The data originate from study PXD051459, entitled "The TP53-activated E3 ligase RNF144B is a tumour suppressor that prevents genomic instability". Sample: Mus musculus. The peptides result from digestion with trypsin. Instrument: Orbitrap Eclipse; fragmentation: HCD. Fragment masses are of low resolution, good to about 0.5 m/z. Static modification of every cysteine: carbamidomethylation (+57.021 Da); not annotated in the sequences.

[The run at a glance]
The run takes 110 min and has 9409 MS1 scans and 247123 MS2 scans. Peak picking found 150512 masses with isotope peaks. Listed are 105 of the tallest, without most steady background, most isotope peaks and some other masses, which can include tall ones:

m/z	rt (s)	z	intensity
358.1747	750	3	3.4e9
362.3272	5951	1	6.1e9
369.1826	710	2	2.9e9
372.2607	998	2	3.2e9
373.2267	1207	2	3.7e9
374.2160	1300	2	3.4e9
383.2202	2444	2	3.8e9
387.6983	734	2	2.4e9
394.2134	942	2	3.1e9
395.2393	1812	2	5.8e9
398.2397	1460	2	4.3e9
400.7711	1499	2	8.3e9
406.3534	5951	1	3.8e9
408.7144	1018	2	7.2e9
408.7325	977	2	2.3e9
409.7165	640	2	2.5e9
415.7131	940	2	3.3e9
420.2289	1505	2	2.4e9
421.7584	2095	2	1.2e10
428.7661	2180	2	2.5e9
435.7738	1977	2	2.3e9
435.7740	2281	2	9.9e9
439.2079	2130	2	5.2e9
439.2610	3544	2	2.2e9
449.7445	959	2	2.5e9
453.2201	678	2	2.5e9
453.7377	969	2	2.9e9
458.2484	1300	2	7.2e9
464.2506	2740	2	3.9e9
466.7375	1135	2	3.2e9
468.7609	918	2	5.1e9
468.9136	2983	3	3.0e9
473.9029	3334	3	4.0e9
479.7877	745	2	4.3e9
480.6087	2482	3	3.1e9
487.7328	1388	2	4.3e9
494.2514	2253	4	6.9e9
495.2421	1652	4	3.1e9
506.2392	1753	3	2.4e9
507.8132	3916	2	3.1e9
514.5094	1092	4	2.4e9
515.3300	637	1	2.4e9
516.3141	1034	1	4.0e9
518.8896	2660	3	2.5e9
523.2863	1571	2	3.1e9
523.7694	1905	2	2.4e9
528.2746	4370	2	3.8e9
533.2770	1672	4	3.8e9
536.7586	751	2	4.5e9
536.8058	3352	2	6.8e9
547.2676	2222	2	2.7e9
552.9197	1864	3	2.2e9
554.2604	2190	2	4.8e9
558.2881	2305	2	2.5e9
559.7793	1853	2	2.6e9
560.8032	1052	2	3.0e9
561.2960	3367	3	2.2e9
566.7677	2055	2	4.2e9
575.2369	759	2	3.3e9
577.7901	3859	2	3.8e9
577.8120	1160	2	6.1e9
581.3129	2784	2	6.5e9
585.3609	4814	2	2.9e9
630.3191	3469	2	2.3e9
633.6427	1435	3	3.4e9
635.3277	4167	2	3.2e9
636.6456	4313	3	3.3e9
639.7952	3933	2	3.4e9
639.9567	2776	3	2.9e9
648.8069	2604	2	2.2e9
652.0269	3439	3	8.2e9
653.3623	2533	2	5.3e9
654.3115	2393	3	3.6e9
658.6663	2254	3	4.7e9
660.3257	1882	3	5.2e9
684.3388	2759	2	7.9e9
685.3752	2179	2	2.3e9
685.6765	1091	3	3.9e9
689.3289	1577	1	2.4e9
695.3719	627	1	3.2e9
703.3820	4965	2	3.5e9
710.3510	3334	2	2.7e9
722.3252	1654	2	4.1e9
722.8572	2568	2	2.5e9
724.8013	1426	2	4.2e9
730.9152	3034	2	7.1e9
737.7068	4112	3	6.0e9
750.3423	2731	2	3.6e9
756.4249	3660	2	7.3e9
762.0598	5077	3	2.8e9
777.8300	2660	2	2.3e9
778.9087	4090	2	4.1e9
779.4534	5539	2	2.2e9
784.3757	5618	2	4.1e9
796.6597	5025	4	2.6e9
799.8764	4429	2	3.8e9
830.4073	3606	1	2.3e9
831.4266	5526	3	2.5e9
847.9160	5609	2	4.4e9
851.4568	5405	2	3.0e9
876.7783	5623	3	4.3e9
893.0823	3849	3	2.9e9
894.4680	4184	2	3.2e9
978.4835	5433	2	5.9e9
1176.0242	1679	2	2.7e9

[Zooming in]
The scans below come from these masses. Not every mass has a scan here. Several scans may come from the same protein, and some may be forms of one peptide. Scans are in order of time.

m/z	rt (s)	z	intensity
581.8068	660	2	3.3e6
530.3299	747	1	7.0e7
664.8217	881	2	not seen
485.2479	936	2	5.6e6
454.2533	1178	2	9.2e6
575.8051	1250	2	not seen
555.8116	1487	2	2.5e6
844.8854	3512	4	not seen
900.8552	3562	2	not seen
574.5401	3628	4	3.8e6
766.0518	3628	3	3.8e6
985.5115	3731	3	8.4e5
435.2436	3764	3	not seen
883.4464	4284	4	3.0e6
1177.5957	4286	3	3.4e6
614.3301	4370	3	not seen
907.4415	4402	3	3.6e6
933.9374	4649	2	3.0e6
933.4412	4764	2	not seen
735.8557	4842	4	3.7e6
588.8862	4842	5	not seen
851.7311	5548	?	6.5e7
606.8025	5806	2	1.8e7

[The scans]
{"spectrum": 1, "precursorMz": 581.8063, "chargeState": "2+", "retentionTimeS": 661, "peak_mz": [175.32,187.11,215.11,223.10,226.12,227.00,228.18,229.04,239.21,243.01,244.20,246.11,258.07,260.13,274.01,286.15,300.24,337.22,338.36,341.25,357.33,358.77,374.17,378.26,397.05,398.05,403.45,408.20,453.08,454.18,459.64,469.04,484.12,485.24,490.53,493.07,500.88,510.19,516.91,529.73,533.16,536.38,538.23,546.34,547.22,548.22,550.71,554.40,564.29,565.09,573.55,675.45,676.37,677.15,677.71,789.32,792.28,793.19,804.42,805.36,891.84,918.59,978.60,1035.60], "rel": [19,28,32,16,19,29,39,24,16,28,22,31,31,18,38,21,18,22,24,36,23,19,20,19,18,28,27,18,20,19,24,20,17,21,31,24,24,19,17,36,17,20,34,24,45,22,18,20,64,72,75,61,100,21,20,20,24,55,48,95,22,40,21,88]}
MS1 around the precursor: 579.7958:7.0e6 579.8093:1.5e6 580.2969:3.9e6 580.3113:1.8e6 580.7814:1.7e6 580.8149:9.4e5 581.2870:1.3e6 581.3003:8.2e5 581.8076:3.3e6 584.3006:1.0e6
Putative peptide: KGSTLEGSEVR (near certain, 99%)
Ions assigned: [(175.32, "y1+"), (274.01, "y2+ or y5++"), (357.33, "b4-NH3+"), (374.17, "b4+"), (403.45, "y3+"), (490.53, "y4+"), (547.22, "y5+"), (676.37, "y6+"), (789.32, "y7+")]

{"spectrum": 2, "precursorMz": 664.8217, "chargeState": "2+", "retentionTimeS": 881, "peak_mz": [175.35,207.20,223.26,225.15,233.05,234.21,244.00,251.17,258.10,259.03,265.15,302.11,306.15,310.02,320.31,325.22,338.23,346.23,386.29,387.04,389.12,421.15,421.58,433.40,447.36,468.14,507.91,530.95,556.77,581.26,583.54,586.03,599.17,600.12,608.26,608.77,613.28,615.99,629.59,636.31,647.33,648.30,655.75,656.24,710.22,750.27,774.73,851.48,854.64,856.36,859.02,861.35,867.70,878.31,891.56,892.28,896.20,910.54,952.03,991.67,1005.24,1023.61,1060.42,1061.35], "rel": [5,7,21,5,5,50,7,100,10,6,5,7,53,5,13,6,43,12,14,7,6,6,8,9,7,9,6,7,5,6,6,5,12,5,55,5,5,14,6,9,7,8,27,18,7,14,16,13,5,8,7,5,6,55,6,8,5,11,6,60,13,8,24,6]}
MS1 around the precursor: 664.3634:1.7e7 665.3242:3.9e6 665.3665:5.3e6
Putative peptide: IHSIQNSQDMR (near certain, 99%)
Ions assigned: [(223.26, "a2+"), (251.17, "b2+"), (306.15, "y2+"), (320.31, "b3-H2O+"), (338.23, "b3+"), (421.15, "y3+"), (433.40, "b4-H2O+"), (608.26, "y10++"), (636.31, "y5+"), (655.75, "precursor-H2O++"), (750.27, "y6+"), (861.35, "y7-NH3+"), (878.31, "y7+"), (991.67, "y8+"), (1023.61, "b9+"), (1060.42, "y9-H2O+"), (1061.35, "y9-H2O+ isotope")]

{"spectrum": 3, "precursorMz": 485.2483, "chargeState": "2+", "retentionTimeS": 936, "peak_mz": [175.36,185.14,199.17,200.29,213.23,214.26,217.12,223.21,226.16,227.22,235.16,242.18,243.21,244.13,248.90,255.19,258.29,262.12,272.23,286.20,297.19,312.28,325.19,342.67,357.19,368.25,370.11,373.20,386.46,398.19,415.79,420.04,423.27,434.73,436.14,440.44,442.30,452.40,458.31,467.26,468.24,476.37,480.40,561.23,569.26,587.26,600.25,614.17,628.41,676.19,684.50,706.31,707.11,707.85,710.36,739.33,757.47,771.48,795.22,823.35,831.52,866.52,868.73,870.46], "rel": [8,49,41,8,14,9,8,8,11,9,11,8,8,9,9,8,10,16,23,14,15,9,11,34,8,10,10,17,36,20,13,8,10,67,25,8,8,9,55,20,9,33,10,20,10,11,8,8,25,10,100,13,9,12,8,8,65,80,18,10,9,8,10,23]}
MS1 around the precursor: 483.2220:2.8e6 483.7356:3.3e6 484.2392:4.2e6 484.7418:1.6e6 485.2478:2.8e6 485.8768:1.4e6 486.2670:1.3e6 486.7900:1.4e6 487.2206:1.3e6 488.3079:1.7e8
Putative peptide: TPSPEPVDK (near certain, 99%)
Ions assigned: [(199.17, "b2+"), (244.13, "y2-H2O+"), (258.29, "a3+"), (262.12, "y2+"), (286.20, "b3+"), (342.67, "y6++"), (386.46, "y7++"), (434.73, "y8++"), (458.31, "y4+"), (476.37, "precursor-H2O++"), (587.26, "y5+"), (684.50, "y6+"), (771.48, "y7+"), (823.35, "b8+")]

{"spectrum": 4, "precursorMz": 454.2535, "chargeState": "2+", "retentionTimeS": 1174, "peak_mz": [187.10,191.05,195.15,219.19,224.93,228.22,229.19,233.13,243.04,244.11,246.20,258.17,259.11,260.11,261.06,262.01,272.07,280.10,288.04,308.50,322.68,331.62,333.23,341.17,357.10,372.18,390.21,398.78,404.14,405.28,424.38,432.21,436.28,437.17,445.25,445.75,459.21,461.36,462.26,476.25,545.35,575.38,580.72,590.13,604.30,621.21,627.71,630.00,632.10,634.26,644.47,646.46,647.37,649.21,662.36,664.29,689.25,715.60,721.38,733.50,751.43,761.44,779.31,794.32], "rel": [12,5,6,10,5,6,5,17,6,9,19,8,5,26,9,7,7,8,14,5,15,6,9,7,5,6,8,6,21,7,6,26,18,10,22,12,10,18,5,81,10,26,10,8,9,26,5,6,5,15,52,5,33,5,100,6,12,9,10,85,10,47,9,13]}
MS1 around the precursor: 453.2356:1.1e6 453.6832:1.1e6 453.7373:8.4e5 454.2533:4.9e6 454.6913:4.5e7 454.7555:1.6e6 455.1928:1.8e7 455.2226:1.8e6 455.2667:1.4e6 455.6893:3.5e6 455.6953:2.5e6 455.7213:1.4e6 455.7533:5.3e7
Putative peptide: LFGEKSAR (very likely, 95%)
Ions assigned: [(228.22, "y2-H2O+"), (233.13, "a2+"), (246.20, "y2+"), (333.23, "y3+"), (445.25, "precursor-H2O++"), (461.36, "y4+"), (462.26, "y4+ isotope"), (575.38, "b5+"), (644.47, "b6-H2O+"), (647.37, "y6+"), (662.36, "b6+"), (733.50, "b7+"), (794.32, "y7+")]

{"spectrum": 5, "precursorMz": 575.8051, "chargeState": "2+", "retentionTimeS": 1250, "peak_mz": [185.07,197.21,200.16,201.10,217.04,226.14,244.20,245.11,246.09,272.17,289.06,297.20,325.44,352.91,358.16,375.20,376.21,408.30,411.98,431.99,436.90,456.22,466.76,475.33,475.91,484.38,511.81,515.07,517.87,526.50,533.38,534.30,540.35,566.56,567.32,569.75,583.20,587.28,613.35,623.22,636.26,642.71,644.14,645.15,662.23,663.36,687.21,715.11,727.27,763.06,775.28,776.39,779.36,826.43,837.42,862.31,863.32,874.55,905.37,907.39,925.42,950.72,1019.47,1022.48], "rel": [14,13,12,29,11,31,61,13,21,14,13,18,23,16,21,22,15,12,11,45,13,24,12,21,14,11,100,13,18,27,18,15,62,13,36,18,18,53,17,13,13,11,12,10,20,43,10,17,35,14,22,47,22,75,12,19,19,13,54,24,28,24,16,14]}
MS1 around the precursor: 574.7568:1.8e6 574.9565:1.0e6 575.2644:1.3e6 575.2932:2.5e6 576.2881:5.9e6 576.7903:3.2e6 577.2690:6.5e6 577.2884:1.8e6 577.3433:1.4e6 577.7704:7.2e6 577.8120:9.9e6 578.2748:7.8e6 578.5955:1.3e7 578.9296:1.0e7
Putative peptide: AGPVVNTHMPK (near certain, 99%)
Ions assigned: [(226.14, "b3+"), (244.20, "y2+"), (297.20, "a4+"), (358.16, "y3-NH3+"), (375.20, "y3+"), (511.81, "y9++"), (540.35, "y10++"), (613.35, "y5+"), (727.27, "y6+"), (776.39, "b8+"), (826.43, "y7+"), (907.39, "b9+"), (925.42, "y8+"), (1022.48, "y9+")]

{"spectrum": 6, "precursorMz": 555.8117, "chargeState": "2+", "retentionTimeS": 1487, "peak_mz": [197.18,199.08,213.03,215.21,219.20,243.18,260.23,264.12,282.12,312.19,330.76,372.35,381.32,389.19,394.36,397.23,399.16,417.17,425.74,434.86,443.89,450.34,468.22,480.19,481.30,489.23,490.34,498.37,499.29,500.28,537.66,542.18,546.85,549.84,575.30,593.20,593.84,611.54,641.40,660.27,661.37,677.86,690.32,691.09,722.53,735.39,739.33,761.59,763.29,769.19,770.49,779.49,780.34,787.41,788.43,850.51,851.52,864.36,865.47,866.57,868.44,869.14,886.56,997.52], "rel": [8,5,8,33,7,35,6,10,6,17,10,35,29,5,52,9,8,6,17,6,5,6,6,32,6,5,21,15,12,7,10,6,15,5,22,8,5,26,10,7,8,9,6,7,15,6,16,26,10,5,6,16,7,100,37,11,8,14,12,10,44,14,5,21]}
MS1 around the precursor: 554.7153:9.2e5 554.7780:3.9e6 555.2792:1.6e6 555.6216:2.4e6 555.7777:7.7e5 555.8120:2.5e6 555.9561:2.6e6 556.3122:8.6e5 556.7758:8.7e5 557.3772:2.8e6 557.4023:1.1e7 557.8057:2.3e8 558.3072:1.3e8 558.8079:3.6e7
Putative peptide: LEEQITHIK (near certain, 99%)
Ions assigned: [(215.21, "a2+"), (243.18, "b2+"), (260.23, "y2+"), (372.35, "b3+"), (397.23, "y3+"), (434.86, "y7++"), (498.37, "y4+"), (546.85, "precursor-H2O++"), (611.54, "y5+"), (722.53, "y6-NH3+"), (739.33, "y6+"), (850.51, "y7-H2O+"), (868.44, "y7+"), (997.52, "y8+")]

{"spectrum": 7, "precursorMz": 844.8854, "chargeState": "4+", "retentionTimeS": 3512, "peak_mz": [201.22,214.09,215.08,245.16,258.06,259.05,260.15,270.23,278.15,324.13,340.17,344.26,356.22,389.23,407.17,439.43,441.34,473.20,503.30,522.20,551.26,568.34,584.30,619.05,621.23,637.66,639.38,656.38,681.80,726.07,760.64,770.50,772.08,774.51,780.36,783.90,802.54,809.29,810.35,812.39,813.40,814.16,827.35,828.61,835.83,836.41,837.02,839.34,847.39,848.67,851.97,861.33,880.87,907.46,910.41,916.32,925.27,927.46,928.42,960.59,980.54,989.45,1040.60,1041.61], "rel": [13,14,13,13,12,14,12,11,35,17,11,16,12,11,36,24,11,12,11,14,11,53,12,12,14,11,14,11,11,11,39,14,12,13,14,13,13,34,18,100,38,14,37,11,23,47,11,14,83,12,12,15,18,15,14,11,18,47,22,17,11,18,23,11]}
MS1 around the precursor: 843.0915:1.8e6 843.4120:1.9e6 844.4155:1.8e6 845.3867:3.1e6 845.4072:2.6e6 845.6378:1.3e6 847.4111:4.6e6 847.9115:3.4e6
Putative peptide: QLNQTASAPNHTADN[Deamidated]GVGAEEETLDPNQYYK (likely, 65%) or QLNQTASAPN[Deamidated]HTADNGVGAEEETLDPNQYYK (long shot, 10%) or QLNQTASAPNHTADNGVGAEEETLDPN[Deamidated]QYYK (long shot, 5%)
Too few site-determining ions to place the modification firmly.
Ions assigned (first sequence): [(214.09, "a2+"), (356.22, "b3+"), (473.20, "y3+"), (568.34, "b5-NH3+"), (584.30, "y4-NH3+"), (639.38, "b6-NH3+"), (656.38, "b6+"), (802.54, "b16-H2O++"), (812.39, "y6+"), (813.40, "y6+ isotope"), (910.41, "y7-NH3+"), (925.27, "b19++"), (927.46, "y7+"), (928.42, "y7+ isotope"), (989.45, "b20++"), (1040.60, "y8+"), (1041.61, "y8+ isotope")]

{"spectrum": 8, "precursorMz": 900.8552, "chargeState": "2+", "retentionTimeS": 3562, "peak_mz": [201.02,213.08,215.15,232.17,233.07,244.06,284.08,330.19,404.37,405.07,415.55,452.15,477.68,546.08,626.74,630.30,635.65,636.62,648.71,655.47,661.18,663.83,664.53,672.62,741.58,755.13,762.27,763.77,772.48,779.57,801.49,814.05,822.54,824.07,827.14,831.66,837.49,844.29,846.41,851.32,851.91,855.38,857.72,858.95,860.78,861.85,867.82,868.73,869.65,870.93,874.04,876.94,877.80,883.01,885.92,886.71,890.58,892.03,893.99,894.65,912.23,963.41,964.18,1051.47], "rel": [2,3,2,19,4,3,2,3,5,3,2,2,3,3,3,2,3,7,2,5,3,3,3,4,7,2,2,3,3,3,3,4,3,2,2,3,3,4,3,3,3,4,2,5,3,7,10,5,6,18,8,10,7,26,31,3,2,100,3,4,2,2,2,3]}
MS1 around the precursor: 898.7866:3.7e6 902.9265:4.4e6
Putative peptide: no peptide assigned

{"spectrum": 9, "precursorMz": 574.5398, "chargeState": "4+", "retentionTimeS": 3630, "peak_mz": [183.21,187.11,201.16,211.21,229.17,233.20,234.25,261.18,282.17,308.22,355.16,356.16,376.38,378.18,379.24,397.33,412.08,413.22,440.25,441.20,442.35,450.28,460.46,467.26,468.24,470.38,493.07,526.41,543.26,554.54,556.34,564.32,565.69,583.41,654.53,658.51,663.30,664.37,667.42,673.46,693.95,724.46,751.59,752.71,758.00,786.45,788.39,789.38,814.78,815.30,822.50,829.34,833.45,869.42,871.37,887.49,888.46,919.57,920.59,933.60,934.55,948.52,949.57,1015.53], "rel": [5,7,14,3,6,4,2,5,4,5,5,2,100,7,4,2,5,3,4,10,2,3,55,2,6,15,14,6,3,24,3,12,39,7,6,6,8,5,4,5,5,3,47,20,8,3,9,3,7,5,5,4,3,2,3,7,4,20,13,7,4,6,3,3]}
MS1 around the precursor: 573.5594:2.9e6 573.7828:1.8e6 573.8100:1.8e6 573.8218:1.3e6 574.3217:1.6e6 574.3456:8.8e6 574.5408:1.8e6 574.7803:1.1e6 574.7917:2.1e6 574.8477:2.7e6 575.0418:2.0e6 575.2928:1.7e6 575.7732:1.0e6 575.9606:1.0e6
Putative peptide: RGGGLLIGGQAWNWASQHGSDK (near certain, 99%)
Ions assigned: [(441.20, "b5+"), (442.35, "b5+ isotope"), (543.26, "y5+"), (554.54, "b6+"), (565.69, "y10++"), (667.42, "b7+"), (693.95, "y12++"), (724.46, "b8+"), (758.00, "y13++"), (786.45, "y14++"), (814.78, "y15++"), (829.34, "y8+"), (871.37, "y16++"), (1015.53, "y9+")]

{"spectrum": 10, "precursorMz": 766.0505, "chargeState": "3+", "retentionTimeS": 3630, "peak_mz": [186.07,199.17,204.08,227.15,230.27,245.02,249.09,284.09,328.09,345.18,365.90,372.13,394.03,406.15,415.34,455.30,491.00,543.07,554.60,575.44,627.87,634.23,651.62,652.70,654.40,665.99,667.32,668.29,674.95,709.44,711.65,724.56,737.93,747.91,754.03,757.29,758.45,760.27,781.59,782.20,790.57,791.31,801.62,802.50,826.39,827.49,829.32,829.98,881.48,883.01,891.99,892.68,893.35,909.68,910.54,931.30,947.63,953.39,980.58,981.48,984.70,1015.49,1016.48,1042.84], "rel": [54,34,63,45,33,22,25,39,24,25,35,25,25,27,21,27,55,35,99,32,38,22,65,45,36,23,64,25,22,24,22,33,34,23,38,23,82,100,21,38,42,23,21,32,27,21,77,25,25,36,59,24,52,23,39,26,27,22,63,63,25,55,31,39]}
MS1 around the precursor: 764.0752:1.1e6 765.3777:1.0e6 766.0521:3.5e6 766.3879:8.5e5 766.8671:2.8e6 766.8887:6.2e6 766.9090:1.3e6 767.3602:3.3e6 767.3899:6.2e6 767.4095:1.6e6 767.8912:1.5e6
Putative peptide: RGGGLLIGGQAWNWASQHGSDK with an M+1 precursor (near certain, 98%)
Ions assigned: [(186.07, "a2+"), (328.09, "b4+"), (406.15, "y4+"), (415.34, "y8++"), (455.30, "b10++"), (491.00, "b11++"), (543.07, "y5+"), (667.32, "b7+"), (668.29, "b7+ isotope"), (724.56, "b8+"), (758.45, "y7+"), (781.59, "b9+"), (829.32, "y8+"), (881.48, "a10+"), (909.68, "b10+"), (980.58, "b11+"), (984.70, "y18++"), (1015.49, "y9+"), (1016.48, "y9+ isotope")]

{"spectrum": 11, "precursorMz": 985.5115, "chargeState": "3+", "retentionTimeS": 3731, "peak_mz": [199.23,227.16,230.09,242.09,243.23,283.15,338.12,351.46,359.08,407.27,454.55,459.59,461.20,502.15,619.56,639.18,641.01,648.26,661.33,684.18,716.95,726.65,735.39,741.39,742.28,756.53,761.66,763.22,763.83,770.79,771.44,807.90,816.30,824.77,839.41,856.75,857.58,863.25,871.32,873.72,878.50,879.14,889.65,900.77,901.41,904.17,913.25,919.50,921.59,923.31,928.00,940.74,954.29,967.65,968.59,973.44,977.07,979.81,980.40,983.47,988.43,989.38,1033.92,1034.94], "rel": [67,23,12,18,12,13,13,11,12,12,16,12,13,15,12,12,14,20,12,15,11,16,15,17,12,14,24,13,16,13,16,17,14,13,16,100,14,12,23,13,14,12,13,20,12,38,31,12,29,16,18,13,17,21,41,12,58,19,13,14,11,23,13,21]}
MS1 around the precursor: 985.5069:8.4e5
Putative peptide: LIQSTSEENQIPSHLPVCPSLQHIAR (very likely, 90%)
Ions assigned: [(199.23, "a2+"), (227.16, "b2+"), (359.08, "y3+"), (741.39, "b7-H2O+"), (807.90, "y14++"), (839.41, "b15++"), (856.75, "y15++"), (904.17, "b24+++ or y16-H2O++"), (913.25, "y16++"), (921.59, "y8+"), (977.07, "y17++"), (979.81, "precursor-H2O+++")]

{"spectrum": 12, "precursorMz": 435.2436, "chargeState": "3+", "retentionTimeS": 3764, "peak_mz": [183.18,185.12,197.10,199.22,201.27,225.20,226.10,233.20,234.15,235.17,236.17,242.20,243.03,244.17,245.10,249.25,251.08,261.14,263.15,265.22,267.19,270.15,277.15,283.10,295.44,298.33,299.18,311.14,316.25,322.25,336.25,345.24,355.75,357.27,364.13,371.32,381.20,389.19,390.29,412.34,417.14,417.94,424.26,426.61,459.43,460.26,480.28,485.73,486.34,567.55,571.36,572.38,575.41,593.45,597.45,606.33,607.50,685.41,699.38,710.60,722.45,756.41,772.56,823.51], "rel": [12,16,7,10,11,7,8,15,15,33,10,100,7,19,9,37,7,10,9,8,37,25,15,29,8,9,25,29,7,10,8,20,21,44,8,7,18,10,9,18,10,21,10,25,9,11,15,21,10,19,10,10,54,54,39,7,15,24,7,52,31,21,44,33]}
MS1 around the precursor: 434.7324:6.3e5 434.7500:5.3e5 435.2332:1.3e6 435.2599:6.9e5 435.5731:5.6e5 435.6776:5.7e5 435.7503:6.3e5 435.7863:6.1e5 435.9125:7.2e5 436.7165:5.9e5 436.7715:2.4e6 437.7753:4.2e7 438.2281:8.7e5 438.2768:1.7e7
Putative peptide: AVYFILHDGLR (near certain, 99%)
Ions assigned: [(299.18, "y5++"), (316.25, "b3-H2O+"), (345.24, "y3+"), (355.75, "y6++"), (412.34, "y7++"), (460.26, "y4+"), (480.28, "b8++"), (567.55, "y9++"), (597.45, "y5+"), (710.60, "y6+"), (823.51, "y7+")]

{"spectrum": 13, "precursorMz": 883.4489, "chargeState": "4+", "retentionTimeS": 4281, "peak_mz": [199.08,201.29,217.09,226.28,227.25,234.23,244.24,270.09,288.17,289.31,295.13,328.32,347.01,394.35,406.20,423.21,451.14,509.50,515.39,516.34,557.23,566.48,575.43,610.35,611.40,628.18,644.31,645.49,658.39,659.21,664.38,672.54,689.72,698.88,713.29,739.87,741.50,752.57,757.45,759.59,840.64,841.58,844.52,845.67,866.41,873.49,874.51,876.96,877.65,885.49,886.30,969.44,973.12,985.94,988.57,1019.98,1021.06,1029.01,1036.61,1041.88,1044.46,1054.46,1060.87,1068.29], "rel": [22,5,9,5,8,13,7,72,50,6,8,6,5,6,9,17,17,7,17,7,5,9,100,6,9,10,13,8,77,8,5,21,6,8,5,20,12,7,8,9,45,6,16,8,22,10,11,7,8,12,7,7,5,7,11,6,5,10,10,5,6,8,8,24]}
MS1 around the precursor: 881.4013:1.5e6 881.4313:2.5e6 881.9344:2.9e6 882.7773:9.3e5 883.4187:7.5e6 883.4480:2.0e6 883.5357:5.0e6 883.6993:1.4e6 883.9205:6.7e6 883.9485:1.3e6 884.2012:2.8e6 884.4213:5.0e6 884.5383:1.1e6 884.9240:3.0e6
Putative peptide: RQQPIGDASTLQTPTPAPQSIPSDSLSLEPENR (very likely, 90%)
Ions assigned: [(515.39, "y4+"), (516.34, "y4+ isotope"), (644.31, "y5+"), (672.54, "y12++"), (698.88, "b13++"), (757.45, "y6+"), (844.52, "y7+"), (845.67, "y7+ isotope"), (866.41, "b8+"), (1036.61, "b10-H2O+"), (1044.46, "y9+"), (1054.46, "b10+"), (1068.29, "y20++")]

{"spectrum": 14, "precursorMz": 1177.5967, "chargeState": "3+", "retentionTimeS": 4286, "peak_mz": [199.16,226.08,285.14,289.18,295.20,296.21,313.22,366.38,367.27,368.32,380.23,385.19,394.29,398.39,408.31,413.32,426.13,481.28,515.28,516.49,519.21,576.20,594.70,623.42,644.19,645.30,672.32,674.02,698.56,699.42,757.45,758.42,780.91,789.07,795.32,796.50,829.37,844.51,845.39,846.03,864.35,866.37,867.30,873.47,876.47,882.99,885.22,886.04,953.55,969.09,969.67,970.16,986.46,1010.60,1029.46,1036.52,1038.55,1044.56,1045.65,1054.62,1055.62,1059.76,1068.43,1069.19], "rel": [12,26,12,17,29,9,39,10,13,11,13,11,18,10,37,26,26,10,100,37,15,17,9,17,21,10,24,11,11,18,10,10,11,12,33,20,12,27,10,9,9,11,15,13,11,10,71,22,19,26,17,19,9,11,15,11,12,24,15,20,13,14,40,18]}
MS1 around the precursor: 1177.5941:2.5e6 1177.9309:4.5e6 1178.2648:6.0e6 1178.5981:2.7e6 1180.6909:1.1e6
The same neutral mass as scan 13, at another charge and at about the same time. The peaks in common include that scan's b10+, y4+, y6+, y7+, y9+ and y20++.
Putative peptide: RQQPIGDASTLQTPTPAPQSIPSDSLSLEPENR (near certain, 99%)
Ions assigned: [(285.14, "b2+"), (289.18, "y2+"), (398.39, "b7++"), (413.32, "b3+"), (515.28, "y4+"), (623.42, "b5+"), (757.45, "y6+"), (795.32, "b7+"), (796.50, "b7+ isotope"), (844.51, "y7+"), (845.39, "y7+ isotope"), (885.22, "y16++"), (953.55, "b9+"), (969.09, "y18++"), (1044.56, "y9+"), (1045.65, "y9+ isotope"), (1054.62, "b10+"), (1055.62, "b10+ isotope"), (1068.43, "y20++")]

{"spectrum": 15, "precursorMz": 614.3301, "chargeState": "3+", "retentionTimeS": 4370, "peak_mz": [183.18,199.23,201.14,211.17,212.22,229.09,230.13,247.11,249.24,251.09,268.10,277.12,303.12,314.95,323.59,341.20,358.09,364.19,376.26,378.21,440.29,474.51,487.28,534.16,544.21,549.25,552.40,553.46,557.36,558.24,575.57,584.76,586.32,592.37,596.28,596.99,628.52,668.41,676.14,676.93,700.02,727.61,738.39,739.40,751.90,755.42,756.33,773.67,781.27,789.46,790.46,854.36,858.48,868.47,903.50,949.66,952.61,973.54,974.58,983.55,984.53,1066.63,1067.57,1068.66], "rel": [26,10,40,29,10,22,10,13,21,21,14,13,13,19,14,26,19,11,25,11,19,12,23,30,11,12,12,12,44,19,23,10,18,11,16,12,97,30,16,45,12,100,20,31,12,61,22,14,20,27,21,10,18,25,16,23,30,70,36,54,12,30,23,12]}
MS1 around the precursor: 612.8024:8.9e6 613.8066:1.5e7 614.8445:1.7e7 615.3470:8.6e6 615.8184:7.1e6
Putative peptide: RPFGVAVMDISDIVHGK (near certain, 99%)
Ions assigned: [(201.14, "b3++"), (314.95, "b6++"), (341.20, "y3+"), (378.21, "y7++"), (440.29, "y4+"), (487.28, "b9++"), (553.46, "y5+"), (557.36, "b5+"), (558.24, "b5+ isotope"), (628.52, "b6+"), (668.41, "y6+"), (738.39, "y7-NH3+"), (755.42, "y7+"), (756.33, "y7+ isotope"), (858.48, "b8+"), (868.47, "y8+"), (973.54, "b9+"), (974.58, "b9+ isotope"), (983.55, "y9+"), (984.53, "y9+ isotope")]

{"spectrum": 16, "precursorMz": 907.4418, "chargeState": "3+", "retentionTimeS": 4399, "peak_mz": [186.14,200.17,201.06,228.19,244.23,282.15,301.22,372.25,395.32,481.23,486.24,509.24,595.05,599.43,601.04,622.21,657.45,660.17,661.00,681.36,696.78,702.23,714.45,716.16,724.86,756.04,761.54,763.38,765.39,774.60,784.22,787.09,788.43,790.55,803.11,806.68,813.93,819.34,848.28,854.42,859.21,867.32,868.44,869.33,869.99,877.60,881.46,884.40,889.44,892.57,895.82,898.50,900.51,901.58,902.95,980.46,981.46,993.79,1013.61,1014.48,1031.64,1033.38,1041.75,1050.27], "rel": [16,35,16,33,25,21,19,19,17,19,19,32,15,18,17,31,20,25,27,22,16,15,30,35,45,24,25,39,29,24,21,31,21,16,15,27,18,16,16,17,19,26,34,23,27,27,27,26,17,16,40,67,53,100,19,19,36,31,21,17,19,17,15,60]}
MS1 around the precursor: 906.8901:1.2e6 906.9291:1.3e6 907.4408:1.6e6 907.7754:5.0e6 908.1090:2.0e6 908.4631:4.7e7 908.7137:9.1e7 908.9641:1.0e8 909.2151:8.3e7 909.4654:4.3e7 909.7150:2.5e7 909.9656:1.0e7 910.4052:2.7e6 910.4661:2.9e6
Putative peptide: NLSGHLLSASDDHTVCLWDINAGPK (near certain, 99%)
Ions assigned: [(200.17, "a2+"), (228.19, "b2+"), (244.23, "y2+"), (301.22, "y3+"), (372.25, "y4+ or b4+"), (486.24, "y5+"), (509.24, "b5+"), (599.43, "y6+"), (714.45, "y7+"), (724.86, "b14++"), (756.04, "y13++"), (765.39, "b15-H2O++"), (774.60, "b15++"), (803.11, "y22+++"), (854.42, "b16++"), (900.51, "y8+"), (901.58, "precursor-H2O+++"), (993.79, "y18++"), (1013.61, "y9+"), (1014.48, "y9+ isotope"), (1050.27, "y19++")]

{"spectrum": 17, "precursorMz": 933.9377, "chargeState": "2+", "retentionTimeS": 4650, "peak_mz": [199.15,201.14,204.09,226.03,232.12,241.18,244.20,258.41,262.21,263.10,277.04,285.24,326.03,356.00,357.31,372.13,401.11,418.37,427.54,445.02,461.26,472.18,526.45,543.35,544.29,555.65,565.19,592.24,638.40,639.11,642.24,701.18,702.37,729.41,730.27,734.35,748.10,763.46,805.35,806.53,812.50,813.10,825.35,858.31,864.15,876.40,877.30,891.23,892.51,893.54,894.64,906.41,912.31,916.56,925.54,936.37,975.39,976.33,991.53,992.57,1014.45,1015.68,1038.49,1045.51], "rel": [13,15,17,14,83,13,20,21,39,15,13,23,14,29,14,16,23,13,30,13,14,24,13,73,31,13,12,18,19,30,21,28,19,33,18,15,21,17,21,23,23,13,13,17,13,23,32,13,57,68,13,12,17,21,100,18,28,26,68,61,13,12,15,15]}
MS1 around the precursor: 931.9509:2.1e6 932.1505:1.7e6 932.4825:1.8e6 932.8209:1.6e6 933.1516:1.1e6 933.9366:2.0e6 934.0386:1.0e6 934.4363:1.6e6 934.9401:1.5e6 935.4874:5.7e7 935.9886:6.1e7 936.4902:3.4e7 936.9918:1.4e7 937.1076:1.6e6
Putative peptide: EEDAFHFVSYVPVN[Deamidated]GR (near certain, 98%)
Ions assigned: [(232.12, "y2+"), (241.18, "b2-H2O+"), (543.35, "y5+"), (544.29, "y5+ isotope"), (592.24, "b5+"), (638.40, "y11++"), (642.24, "y6+"), (729.41, "b6+"), (730.27, "b6+ isotope"), (805.35, "y7+"), (858.31, "b7-H2O+"), (876.40, "b7+"), (892.51, "y8+"), (975.39, "b8+"), (991.53, "y9+")]

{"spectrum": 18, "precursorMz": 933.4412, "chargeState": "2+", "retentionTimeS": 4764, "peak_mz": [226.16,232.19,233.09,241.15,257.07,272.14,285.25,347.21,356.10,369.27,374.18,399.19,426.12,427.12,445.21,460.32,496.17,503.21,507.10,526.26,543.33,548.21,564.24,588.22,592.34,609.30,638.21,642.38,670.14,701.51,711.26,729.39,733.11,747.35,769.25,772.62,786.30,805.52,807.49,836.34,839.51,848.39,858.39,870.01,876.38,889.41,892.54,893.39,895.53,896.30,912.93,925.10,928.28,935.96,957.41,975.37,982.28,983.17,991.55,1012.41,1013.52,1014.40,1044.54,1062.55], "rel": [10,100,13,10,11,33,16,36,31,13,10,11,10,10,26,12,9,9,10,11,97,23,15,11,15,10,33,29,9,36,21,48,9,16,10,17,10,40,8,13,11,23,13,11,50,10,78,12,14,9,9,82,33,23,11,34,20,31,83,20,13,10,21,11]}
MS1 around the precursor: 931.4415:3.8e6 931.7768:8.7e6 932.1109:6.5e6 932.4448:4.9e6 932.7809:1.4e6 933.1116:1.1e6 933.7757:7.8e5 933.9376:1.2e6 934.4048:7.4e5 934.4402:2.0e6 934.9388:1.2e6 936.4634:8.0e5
Putative peptide: EEDAFHFVSYVPVNGR (toss-up, 40%)
Ions assigned: [(232.19, "y2+"), (241.15, "b2-H2O+"), (356.10, "b3-H2O+"), (374.18, "b3+"), (427.12, "b4-H2O+"), (445.21, "b4+ or y4+"), (564.24, "a5+"), (592.34, "b5+"), (638.21, "y11++"), (711.26, "b6-H2O+"), (729.39, "b6+"), (848.39, "a7+"), (858.39, "b7-H2O+"), (876.38, "b7+"), (957.41, "b8-H2O+"), (975.37, "b8+"), (1044.54, "b9-H2O+"), (1062.55, "b9+")]

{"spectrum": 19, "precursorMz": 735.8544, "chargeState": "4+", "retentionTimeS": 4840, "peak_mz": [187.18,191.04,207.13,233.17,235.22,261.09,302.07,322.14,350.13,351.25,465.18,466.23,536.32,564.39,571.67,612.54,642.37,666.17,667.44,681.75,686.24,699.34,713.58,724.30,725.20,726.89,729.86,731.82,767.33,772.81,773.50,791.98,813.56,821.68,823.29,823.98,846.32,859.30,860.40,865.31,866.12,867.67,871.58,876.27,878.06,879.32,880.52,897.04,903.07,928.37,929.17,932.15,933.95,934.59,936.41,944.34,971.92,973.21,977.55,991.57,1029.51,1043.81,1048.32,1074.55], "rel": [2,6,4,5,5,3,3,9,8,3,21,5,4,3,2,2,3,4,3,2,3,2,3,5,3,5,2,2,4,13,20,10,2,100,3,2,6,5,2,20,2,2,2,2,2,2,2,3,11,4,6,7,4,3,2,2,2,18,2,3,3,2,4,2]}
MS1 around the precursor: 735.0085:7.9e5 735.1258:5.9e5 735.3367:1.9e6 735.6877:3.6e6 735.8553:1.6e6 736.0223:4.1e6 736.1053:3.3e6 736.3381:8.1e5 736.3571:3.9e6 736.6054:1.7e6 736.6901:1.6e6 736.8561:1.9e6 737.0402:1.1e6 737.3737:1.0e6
Putative peptide: FSLGYYDLDLRPCHETTVDIFHNK (near certain, 99%)
Ions assigned: [(207.13, "a2+"), (235.22, "b2+"), (261.09, "y2+"), (773.50, "y6+"), (791.98, "y19+++ or b13-H2O++"), (865.31, "y21+++"), (903.07, "y22+++"), (973.21, "y8+"), (991.57, "y16++")]

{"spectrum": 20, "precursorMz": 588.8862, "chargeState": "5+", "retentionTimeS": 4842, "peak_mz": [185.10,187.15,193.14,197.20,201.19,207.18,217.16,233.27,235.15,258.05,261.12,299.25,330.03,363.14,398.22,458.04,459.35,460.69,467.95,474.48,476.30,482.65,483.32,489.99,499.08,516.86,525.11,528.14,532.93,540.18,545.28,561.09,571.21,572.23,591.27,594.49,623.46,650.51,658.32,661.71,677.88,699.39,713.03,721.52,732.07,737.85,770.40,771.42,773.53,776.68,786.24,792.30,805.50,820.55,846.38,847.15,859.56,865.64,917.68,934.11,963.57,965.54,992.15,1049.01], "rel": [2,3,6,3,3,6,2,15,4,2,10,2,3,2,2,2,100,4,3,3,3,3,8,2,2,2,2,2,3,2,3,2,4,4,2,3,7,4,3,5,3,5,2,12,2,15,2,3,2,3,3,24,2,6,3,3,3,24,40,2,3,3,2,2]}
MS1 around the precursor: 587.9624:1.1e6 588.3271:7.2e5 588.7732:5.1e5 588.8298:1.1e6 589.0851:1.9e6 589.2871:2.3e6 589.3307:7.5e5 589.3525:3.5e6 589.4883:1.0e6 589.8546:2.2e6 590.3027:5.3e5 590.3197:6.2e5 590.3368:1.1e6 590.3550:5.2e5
Same neutral mass as scan 19, in a different charge state and at about the same time. The peaks in common include that scan's b2+, y2+ and y6+.
Putative peptide: FSLGYYDLDLRPCHETTVDIFHNK (near certain, 99%)
Ions assigned: [(207.18, "a2+"), (217.16, "b2-H2O+"), (235.15, "b2+"), (261.12, "y2+"), (398.22, "y3+"), (545.28, "y4+"), (658.32, "y5+"), (737.85, "y18+++"), (773.53, "y6+"), (846.38, "b7+")]

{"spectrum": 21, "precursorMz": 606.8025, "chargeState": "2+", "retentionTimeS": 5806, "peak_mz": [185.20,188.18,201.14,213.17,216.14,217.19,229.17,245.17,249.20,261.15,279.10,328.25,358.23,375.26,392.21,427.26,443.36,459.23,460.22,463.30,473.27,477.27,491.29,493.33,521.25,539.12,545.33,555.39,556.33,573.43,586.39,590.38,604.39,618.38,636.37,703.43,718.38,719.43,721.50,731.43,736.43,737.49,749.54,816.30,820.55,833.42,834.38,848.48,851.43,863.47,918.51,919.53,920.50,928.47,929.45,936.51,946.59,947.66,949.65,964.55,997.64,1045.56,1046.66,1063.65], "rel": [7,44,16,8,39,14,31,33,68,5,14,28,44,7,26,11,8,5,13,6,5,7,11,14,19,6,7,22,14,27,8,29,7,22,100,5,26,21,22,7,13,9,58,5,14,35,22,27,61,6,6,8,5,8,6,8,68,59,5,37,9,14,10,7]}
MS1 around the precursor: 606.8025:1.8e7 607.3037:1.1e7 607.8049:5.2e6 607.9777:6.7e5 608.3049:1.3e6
Putative peptide: NTPFLYDLVM (near certain, 99%)
Ions assigned: [(188.18, "a2+"), (216.14, "b2+"), (249.20, "y2+"), (443.36, "b4-NH3+"), (459.23, "y4-H2O+"), (460.22, "b4+"), (477.27, "y4+"), (545.33, "a5+"), (555.39, "b5-H2O+"), (573.43, "b5+"), (718.38, "b6-H2O+"), (736.43, "b6+"), (833.42, "b7-H2O+"), (851.43, "b7+"), (936.51, "a8+"), (946.59, "b8-H2O+"), (964.55, "b8+"), (997.64, "y8+"), (1045.56, "b9-H2O+"), (1046.66, "b9-H2O+ isotope"), (1063.65, "b9+")]

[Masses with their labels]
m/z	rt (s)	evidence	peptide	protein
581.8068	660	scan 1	KGSTLEGSEVR	Eif2d
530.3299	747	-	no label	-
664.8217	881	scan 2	IHSIQNSQDMR	Bag2
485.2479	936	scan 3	TPSPEPVDK	Nisch
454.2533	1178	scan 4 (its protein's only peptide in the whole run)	LFGEKSAR	Serpinb2 (rests on one peptide)
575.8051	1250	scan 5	AGPVVNTHMPK	Sf3b4
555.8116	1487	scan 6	LEEQITHIK	Haus3
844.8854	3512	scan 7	QLNQTASAPNHTADN[Deamidated]GVGAEEETLDPNQYYK (uncertain)	Kars1, if the peptide is right
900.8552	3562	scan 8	no label	-
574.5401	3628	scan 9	RGGGLLIGGQAWNWASQHGSDK	Tcaf2
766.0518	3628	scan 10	RGGGLLIGGQAWNWASQHGSDK with an M+1 precursor	Tcaf2
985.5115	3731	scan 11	LIQSTSEENQIPSHLPVCPSLQHIAR	Nisch
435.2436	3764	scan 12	AVYFILHDGLR	Nisch
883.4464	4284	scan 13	RQQPIGDASTLQTPTPAPQSIPSDSLSLEPENR	Ten1
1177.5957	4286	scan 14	RQQPIGDASTLQTPTPAPQSIPSDSLSLEPENR	Ten1
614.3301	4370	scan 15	RPFGVAVMDISDIVHGK	Dock5
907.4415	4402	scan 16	NLSGHLLSASDDHTVCLWDINAGPK	Rbbp7
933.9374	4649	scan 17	EEDAFHFVSYVPVN[Deamidated]GR	Uchl5
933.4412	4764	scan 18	EEDAFHFVSYVPVNGR (only a guess)	Uchl5, if the peptide is right
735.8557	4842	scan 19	FSLGYYDLDLRPCHETTVDIFHNK	Mitd1
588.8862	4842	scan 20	FSLGYYDLDLRPCHETTVDIFHNK	Mitd1
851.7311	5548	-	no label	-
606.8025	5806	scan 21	NTPFLYDLVM	Rbbp7 (or a close relative)

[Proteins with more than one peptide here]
- Scans 3, 11 and 12: 3 peptides of Nischarin (Nisch, Q80TM9). These scans cover residues 1200-1225, 1275-1285 and 1371-1379 of its 1593 residues.
- Scans 16 and 21: 2 peptides of Histone-binding protein RBBP7 (Rbbp7, Q60973). These scans cover residues 26-35 and 187-211 of its 425 residues. 1 of the peptides could also come from a close relative.